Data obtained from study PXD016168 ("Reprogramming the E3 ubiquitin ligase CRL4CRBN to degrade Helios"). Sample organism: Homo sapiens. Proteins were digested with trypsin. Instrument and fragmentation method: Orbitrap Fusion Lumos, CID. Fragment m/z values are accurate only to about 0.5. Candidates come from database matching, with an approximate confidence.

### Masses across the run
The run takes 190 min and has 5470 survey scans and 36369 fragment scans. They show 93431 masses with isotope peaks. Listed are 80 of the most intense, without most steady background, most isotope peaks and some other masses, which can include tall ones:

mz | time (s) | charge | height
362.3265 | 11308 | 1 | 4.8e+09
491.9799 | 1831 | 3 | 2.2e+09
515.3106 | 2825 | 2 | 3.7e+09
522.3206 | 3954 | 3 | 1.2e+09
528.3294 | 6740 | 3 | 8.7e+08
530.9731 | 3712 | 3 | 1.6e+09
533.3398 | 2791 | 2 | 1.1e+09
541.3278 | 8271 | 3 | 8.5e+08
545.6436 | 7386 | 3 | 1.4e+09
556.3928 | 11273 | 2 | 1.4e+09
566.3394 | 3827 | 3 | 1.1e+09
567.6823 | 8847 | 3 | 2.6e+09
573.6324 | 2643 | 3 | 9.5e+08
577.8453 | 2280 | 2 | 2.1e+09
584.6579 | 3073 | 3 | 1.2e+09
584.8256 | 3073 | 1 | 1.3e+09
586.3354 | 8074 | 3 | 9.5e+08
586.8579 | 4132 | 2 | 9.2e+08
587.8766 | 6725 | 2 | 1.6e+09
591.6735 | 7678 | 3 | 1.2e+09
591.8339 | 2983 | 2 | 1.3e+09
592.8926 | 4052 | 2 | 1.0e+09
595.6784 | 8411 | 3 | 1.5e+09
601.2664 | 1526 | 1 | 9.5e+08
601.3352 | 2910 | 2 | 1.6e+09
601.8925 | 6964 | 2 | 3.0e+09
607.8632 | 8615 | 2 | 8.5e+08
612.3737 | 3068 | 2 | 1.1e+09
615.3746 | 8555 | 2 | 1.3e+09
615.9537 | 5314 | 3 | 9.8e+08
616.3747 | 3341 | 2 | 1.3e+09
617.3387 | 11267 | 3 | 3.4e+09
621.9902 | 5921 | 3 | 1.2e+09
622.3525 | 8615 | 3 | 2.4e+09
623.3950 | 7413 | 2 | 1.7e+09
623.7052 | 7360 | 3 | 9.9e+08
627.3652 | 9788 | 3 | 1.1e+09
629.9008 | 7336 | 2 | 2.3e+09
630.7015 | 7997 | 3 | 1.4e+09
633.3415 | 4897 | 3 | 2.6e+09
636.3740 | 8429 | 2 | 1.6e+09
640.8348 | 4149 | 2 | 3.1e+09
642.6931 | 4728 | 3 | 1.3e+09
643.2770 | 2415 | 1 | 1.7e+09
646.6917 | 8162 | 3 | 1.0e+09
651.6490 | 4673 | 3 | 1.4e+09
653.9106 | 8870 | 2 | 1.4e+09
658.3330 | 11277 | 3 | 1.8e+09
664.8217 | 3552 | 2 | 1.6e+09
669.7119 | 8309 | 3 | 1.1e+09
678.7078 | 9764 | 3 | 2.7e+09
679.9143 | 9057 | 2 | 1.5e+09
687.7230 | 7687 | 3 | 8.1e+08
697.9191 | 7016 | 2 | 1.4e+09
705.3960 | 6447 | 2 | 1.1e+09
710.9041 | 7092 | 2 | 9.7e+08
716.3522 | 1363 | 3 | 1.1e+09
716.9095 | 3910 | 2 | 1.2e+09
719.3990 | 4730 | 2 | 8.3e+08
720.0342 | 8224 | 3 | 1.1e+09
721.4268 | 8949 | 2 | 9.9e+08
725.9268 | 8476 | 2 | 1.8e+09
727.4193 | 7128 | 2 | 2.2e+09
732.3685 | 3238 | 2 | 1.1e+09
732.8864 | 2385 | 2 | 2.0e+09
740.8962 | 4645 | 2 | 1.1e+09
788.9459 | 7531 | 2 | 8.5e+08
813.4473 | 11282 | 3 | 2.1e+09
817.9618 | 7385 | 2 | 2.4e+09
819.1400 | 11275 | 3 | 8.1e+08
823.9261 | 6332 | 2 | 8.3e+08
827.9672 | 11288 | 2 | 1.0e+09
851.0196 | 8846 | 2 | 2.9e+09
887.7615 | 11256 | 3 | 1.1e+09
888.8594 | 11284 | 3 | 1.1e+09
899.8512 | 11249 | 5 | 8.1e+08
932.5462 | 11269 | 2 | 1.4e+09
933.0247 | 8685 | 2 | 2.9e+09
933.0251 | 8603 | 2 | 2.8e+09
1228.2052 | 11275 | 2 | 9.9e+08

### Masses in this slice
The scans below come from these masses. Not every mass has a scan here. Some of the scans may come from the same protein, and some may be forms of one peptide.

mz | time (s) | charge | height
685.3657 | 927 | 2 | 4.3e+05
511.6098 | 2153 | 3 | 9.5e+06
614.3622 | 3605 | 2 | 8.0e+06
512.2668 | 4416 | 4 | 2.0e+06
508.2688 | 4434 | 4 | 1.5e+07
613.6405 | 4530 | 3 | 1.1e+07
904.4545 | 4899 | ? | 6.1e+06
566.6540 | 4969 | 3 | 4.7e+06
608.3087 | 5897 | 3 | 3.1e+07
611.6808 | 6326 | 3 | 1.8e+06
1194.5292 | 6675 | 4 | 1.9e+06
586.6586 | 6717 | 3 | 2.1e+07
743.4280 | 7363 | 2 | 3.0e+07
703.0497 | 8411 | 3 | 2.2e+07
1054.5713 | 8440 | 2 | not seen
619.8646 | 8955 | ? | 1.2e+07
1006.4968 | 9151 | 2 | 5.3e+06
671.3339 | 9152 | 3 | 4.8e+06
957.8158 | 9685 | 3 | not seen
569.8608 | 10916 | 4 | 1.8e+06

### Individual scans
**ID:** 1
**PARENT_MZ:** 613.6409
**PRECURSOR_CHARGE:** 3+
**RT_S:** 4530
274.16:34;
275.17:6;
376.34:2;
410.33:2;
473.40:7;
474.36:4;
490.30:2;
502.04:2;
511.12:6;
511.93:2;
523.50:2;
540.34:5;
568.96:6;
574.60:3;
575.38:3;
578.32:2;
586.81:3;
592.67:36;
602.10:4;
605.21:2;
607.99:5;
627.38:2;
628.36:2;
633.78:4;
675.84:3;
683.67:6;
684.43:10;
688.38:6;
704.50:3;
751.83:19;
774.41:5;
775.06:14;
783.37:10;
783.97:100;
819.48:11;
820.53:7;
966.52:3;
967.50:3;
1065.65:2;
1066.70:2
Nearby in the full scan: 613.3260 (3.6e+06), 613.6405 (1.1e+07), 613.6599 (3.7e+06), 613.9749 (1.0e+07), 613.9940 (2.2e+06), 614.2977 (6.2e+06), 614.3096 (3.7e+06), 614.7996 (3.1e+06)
Peptide: (tmt)-QFAQDFVM(ox)HTDVR 0.99
Peak identities:
ion	m/z
y2	274.16
y4	490.30
y8++	511.12
y5	627.38
b4	704.50
y6	774.41
b11++	783.37
b5	819.48
b5 isotope	820.53
b6	966.52
b7	1065.65

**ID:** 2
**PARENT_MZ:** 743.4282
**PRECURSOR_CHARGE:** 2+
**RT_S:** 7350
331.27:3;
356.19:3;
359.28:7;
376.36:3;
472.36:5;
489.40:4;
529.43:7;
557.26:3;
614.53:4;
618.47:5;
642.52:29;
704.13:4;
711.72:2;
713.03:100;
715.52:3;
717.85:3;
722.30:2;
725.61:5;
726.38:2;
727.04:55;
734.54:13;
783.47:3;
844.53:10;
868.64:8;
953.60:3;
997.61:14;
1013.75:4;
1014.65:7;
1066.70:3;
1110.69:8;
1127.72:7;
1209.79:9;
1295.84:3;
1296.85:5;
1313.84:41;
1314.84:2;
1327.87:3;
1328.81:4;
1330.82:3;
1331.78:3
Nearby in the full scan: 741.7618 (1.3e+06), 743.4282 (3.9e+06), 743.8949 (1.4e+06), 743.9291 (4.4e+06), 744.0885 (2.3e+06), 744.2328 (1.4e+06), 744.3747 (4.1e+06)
Peptide: (tmt)-QNYFNTIK(tmt) 0.90
Peak identities:
ion	m/z
y1-NH3	359.28
y1	376.36
y2	489.40
b3-NH3	618.47
parent-H2O++	734.54
b6	997.61
y6	1014.65

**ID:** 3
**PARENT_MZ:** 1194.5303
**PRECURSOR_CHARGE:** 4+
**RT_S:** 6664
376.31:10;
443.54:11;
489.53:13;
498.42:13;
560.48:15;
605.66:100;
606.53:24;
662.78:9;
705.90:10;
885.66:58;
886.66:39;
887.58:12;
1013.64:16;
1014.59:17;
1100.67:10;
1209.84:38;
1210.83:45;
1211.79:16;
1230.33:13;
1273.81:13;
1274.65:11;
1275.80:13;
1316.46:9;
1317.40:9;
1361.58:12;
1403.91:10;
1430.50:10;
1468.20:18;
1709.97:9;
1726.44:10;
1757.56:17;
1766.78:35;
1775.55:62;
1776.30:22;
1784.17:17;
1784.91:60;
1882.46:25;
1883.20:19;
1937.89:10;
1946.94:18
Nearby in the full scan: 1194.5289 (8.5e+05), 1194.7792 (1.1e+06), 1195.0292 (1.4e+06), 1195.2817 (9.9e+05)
Peptide: unidentified

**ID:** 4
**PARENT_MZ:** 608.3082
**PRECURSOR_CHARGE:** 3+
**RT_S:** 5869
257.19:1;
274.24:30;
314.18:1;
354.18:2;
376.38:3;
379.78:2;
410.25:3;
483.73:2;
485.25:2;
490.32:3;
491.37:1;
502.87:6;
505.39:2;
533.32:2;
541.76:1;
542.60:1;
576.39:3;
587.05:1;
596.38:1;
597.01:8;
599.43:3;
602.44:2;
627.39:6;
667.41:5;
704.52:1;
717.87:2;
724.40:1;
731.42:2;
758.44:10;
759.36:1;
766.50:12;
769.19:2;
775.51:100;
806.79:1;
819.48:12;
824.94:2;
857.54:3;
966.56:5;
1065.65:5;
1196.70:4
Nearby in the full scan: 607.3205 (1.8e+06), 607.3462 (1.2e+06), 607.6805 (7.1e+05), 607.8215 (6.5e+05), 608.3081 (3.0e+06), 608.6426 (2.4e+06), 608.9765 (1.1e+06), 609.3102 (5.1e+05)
Relative to scan 1, the neutral mass is about 16.00 Da lighter. Shared peaks include scan 1's b5, b6, b7, y2, y4 and y5. Moved by the same mass, divided by the ion's charge: scan 1's b11++ to 775.51, y6 to 758.44, y8++ to 502.87.
Peptide: (tmt)-QFAQDFVMHTDVR 0.99
Peak identities:
ion	m/z
y2	274.24
y6++	379.78
y4	490.32
y4 isotope	491.37
y8++	502.87
b2	505.39
b7++	533.32
b3	576.39
y5	627.39
b9++	667.41
y6	758.44
y6 isotope	759.36
b11-H2O++	766.50
b11++	775.51
b5	819.48
y7	857.54
b6	966.56
b7	1065.65
b8	1196.70

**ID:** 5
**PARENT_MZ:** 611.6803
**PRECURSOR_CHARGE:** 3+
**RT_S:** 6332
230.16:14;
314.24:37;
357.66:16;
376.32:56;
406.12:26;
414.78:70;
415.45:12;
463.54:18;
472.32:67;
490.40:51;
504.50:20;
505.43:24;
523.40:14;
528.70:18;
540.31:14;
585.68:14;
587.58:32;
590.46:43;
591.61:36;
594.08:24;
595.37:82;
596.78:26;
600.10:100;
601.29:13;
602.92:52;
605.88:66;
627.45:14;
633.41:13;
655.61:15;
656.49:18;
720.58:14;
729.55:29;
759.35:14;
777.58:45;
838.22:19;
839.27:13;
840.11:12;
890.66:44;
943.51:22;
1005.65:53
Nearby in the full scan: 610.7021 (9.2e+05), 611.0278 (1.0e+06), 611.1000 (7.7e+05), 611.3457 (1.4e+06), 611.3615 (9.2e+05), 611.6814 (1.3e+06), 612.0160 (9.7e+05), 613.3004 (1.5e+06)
Peptide: (tmt)-TLFSVIN(deam)NSHNK(tmt) 0.95 or (tmt)-TLFSVINN(deam)SHNK(tmt) 0.05
The peaks do not settle the modification site.
Peak identities for the leading candidate:
ion	m/z
y3++	314.24
y1	376.32
y5++	414.78
y6-H2O++	463.54
y6++	472.32
y2	490.40
y7++	528.70
parent-H2O+++	605.88
y3	627.45
b11-H2O++	720.58
b11++	729.55
b5	777.58
b6	890.66
y6	943.51
b7	1005.65

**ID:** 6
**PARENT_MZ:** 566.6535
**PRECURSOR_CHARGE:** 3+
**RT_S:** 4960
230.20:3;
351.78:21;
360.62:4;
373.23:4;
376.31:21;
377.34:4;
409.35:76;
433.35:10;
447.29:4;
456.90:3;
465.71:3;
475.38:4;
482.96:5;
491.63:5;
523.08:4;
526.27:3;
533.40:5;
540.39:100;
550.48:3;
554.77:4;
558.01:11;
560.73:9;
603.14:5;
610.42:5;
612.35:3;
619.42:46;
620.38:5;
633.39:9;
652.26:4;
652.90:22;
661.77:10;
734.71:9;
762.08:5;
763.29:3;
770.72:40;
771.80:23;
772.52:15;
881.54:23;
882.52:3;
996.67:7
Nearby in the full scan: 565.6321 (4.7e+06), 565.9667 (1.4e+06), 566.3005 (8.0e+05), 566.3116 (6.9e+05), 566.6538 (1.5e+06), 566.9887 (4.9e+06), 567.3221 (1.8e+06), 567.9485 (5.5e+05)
Peptide: (tmt)-K(tmt)DDFDWGK(tmt) 0.99
Peak identities:
ion	m/z
b2++	351.78
y1	376.31
y1 isotope	377.34
b3++	409.35
y2	433.35
b4++	482.96
b5++	540.39
parent-H2O+++	560.73
y3	619.42
y3 isotope	620.38
b6++	633.39
b7-H2O++	652.90
b7++	661.77
y5	881.54
y5 isotope	882.52
y6	996.67

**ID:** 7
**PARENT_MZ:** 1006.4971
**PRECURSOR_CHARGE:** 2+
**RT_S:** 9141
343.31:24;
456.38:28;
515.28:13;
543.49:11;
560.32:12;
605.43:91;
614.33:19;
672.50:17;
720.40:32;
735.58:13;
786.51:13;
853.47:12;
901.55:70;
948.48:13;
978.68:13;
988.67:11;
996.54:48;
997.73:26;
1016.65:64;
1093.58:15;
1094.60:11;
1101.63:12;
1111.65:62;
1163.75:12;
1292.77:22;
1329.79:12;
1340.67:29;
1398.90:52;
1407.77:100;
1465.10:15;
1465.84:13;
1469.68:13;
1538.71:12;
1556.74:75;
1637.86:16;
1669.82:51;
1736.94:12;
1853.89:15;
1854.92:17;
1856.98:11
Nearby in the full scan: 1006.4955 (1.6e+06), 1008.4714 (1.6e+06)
Peptide: (tmt)-LISENDDFEDMVVTR 0.99
Peak identities:
ion	m/z
b1	343.31
b2	456.38
b3	543.49
y5	605.43
b4	672.50
y6	720.40
y12++	735.58
b5	786.51
b6	901.55
y8	996.54
b7	1016.65
y9-H2O	1093.58
y9	1111.65
b8	1163.75
b9	1292.77
y11	1340.67
b10	1407.77
y12	1469.68
b11 or y13-H2O	1538.71
y13	1556.74
b12	1637.86
y14	1669.82
b13	1736.94

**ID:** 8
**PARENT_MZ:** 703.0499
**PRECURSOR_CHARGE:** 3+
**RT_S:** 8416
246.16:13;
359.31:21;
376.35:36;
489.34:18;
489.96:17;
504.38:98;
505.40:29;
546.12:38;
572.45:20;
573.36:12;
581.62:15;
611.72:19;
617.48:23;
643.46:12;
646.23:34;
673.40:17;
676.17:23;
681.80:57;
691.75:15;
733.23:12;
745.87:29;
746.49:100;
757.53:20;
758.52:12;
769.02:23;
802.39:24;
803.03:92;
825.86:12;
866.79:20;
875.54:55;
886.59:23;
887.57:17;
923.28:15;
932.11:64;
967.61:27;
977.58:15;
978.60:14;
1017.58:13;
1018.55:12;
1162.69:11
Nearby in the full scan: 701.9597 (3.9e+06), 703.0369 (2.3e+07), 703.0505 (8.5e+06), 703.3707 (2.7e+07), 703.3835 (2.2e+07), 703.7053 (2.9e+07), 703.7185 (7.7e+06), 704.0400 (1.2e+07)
Peptide: (tmt)-FLEEGNLEEAEIQK(tmt) 0.90
Peak identities:
ion	m/z
y1-NH3	359.31
y1	376.35
y2	504.38
y2 isotope	505.40
b8-H2O++	572.45
b8++	581.62
y3	617.48
b9++	646.23
b10++	681.80
b11++	745.87
y4	746.49
b12++	802.39

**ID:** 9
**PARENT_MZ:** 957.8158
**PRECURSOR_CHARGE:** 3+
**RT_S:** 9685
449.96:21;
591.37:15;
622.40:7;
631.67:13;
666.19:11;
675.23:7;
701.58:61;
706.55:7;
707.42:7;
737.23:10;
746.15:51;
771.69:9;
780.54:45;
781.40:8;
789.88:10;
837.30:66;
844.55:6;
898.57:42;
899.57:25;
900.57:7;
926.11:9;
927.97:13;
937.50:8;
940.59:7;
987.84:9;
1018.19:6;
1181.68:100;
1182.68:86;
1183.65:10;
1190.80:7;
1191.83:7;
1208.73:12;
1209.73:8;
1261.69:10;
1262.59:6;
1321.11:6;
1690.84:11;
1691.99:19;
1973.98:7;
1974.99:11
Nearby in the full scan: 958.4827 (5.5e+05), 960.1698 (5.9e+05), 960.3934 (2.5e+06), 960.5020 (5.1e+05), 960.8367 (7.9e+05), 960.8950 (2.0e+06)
Peptide: (tmt)-ESGSGPSTDTLSAASLPWPPGSSQLGR 0.60
Peak identities:
ion	m/z
y9++	449.96
y11++	591.37
b11++	631.67
b13-H2O++	701.58
b14-H2O++	737.23
b14++	746.15
b15-H2O++	780.54
b16-H2O++	837.30
y9	898.57
y9 isotope	899.57
b18++	987.84
y11	1181.68
y11 isotope	1182.68
b11	1261.69
b11 isotope	1262.59
b25++	1321.11
b16	1690.84
b18	1973.98

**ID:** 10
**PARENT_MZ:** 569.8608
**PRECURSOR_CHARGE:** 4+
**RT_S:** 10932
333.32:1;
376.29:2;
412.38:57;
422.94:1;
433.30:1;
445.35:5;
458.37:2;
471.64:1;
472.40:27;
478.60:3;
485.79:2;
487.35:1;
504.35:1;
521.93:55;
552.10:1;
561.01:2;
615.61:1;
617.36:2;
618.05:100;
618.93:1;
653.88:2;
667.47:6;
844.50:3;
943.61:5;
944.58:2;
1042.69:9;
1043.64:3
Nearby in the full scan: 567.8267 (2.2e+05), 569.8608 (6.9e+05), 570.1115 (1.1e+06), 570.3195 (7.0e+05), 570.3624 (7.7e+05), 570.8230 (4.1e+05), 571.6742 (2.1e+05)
Peptide: (tmt)-GSLLEDVVPPIK(tmt)PPK(tmt) 0.90
Peak identities:
ion	m/z
y1	376.29
y7+++	412.38
y8+++	445.35
b7++	472.40
y9+++	478.60
b3	487.35
b8++	521.93
y7++	618.05
y8++	667.47
b6	844.50
b7	943.61
b7 isotope	944.58
b8	1042.69
b8 isotope	1043.64

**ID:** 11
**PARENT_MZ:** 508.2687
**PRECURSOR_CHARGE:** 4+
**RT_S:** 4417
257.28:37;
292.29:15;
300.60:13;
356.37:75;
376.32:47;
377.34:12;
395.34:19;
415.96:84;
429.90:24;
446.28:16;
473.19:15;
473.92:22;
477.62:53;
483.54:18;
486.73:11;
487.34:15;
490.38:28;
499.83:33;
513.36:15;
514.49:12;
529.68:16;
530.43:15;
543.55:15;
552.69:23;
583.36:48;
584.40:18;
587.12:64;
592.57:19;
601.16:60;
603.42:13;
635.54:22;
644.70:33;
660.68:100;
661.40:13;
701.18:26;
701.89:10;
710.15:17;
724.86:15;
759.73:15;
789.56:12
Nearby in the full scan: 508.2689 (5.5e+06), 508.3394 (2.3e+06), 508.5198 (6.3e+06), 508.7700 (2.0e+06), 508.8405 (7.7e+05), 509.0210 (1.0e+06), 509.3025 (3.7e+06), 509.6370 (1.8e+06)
Peptide: (tmt)-SEHQFNIDSMVHK(tmt) 0.99
Peak identities:
ion	m/z
y2++	257.28
b3++	292.29
b4++	356.37
y1	376.32
y1 isotope	377.34
y5++	415.96
b5++	429.90
b2	446.28
y6++	473.19
y10+++	483.54
b6++	486.73
y2	513.36
b7++	543.55
b3	583.36
b3 isotope	584.40
y8++	587.12
b8++	601.16
b9-H2O++	635.54
b9++	644.70
y9++	660.68
b10++	710.15
y10++	724.86
b11++	759.73

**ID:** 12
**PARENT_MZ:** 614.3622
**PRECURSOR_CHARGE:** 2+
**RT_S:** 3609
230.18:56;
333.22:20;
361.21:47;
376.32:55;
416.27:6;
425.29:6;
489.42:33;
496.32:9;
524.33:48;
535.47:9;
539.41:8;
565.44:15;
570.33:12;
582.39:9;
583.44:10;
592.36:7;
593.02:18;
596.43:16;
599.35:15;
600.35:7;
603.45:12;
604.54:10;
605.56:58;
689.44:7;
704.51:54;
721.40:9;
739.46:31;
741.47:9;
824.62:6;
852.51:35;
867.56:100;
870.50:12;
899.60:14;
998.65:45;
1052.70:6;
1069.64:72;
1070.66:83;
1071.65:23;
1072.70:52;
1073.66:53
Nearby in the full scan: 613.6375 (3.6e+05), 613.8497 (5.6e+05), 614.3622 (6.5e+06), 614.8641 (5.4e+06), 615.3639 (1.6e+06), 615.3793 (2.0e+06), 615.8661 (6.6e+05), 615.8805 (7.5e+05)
Peptide: no peptide assigned

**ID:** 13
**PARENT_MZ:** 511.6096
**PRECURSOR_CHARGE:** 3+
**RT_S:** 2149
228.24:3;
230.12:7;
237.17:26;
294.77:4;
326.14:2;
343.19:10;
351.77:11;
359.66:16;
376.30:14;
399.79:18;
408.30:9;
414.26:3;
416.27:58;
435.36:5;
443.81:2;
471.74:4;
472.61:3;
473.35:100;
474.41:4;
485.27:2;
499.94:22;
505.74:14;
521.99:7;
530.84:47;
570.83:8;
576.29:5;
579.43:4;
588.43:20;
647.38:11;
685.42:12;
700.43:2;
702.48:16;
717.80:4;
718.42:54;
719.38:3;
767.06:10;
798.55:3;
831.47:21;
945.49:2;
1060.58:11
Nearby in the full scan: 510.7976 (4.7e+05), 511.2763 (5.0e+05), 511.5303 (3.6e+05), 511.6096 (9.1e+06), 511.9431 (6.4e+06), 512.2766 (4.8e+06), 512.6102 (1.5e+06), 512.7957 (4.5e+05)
Peptide: (tmt)-C(cam)GEAALNDPK(tmt) 0.99
Peak identities:
ion	m/z
y2++	237.17
y3++	294.77
y4++	351.77
b5++	359.66
y1	376.30
y5++	408.30
b6++	416.27
y6++	443.81
y2	473.35
y2 isotope	474.41
parent-H2O+++	505.74
b8-H2O++	521.99
b8++	530.84
b3	576.29
b9++	579.43
y3	588.43
b4	647.38
y4-NH3	685.42
b5-H2O	700.43
y4	702.48
b5	718.42
b5 isotope	719.38
y5-NH3	798.55
b6	831.47
b7	945.49
b8	1060.58

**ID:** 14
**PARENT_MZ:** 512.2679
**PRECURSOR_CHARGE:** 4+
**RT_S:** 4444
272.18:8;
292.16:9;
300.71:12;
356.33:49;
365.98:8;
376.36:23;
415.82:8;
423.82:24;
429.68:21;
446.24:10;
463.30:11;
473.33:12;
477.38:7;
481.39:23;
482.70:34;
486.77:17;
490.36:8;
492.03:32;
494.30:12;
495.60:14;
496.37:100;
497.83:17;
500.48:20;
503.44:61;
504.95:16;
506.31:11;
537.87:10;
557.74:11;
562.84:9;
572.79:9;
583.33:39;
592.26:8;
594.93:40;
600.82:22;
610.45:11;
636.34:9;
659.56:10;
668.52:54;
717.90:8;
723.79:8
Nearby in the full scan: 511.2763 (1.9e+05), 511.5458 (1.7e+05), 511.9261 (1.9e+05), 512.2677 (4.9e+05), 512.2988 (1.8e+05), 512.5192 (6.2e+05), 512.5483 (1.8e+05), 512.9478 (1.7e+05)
Compared with scan 11, the neutral mass is about 16.00 Da heavier. Shared peaks include that scan's b2, b3, b3++, b4++, b5++, b6++, b8++ and y1. Moved by the same mass, divided by the ion's charge: that scan's b10++ to 717.90, y6++ to 481.39, y8++ to 594.93, y9++ to 668.52.
Peptide: (tmt)-SEHQFNIDSM(ox)VHK(tmt) 0.99
Peak identities:
ion	m/z
b3++	292.16
b4++	356.33
y1	376.36
b5++	429.68
b2	446.24
y6++	481.39
b6++	486.77
y7++	537.87
b3	583.33
y8++	594.93
b8++	600.82
y9++	668.52
b10++	717.90

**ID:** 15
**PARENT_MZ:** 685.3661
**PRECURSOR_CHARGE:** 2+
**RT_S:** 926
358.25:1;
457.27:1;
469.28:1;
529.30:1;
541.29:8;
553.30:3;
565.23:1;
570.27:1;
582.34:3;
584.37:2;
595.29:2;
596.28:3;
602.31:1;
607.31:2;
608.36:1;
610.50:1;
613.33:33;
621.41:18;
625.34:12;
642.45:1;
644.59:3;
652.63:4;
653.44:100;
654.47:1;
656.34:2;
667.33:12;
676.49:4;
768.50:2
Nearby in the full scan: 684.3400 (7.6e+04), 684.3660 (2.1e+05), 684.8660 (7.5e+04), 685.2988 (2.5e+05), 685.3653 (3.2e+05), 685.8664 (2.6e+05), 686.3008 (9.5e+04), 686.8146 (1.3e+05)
Peptide: (tmt)-QVM(ox)M(ox)ENK(tmt) 0.90
Peak identities:
ion	m/z
parent-H2O++	676.49

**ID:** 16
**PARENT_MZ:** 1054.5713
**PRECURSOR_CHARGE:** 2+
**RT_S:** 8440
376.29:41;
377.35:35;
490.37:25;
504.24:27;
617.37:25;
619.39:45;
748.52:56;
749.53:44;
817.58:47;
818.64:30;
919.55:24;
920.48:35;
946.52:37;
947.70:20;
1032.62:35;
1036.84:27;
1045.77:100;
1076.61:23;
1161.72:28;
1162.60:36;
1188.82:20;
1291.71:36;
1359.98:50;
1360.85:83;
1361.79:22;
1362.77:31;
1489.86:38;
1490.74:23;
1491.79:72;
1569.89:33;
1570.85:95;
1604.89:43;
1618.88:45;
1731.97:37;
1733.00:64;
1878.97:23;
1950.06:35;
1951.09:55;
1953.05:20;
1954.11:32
Relative to scan 8, the neutral mass is about 1.00 Da heavier. Shared peaks include that scan's y1, y2 and y3.
Peptide: (tmt)-FLEEGN(deam)LEEAEIQK(tmt) 0.60 or (tmt)-FLEEGNLEEAEIQK(tmt) picked at isotope +1 0.30
Deamidation and a 13C precursor both add about 1 Da.
Peak identities for the leading candidate:
ion	m/z
y1	376.29
b2	490.37
y2	504.24
y3	617.37
b3	619.39
b4	748.52
y5	817.58
y5 isotope	818.64
b6	920.48
y6	946.52
y6 isotope	947.70
parent-H2O++	1045.77
b8	1162.60
y8	1188.82
b9	1291.71
y10	1360.85
y10 isotope	1361.79
b10	1362.77
y11	1489.86
y11 isotope	1490.74
b11	1491.79
b12	1604.89
y12	1618.88
y13	1731.97
b13	1733.00

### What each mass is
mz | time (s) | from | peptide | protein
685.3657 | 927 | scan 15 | (tmt)-QVM(ox)M(ox)ENK(tmt) | USP47
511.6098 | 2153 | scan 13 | (tmt)-C(cam)GEAALNDPK(tmt) | CUL1
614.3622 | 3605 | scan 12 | unknown | -
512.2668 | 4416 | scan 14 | (tmt)-SEHQFNIDSM(ox)VHK(tmt) | PRMT3
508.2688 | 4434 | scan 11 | (tmt)-SEHQFNIDSMVHK(tmt) | PRMT3
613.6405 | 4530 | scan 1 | (tmt)-QFAQDFVM(ox)HTDVR | PRMT3
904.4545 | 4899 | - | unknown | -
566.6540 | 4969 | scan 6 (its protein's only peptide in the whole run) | (tmt)-K(tmt)DDFDWGK(tmt) | TUBGCP5 (rests on one peptide)
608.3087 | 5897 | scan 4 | (tmt)-QFAQDFVMHTDVR | PRMT3
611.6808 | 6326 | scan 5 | (tmt)-TLFSVIN(deam)NSHNK(tmt) (site uncertain) | PDS5A
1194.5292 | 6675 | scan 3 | unknown | -
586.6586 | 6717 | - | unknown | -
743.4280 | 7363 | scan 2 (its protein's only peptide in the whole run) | (tmt)-QNYFNTIK(tmt) | MGAT4A (rests on one peptide)
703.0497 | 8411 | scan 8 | (tmt)-FLEEGNLEEAEIQK(tmt) | OSBPL3
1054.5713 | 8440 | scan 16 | (tmt)-FLEEGN(deam)LEEAEIQK(tmt) (uncertain) | OSBPL3
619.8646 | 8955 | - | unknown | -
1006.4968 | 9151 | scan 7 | (tmt)-LISENDDFEDMVVTR | ACTR6
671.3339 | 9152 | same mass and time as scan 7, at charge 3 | (tmt)-LISENDDFEDMVVTR | ACTR6
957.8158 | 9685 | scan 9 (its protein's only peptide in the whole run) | (tmt)-ESGSGPSTDTLSAASLPWPPGSSQLGR (uncertain) | KSR1, if the peptide is right (rests on one peptide)
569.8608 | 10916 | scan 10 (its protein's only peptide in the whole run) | (tmt)-GSLLEDVVPPIK(tmt)PPK(tmt) | CLGN (rests on one peptide)

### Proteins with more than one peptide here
- Scans 1, 4, 11 and 14: 2 peptides of Protein arginine N-methyltransferase 3 (PRMT3, O60678). These scans cover residues 69-81 and 188-200 of its 531 residues.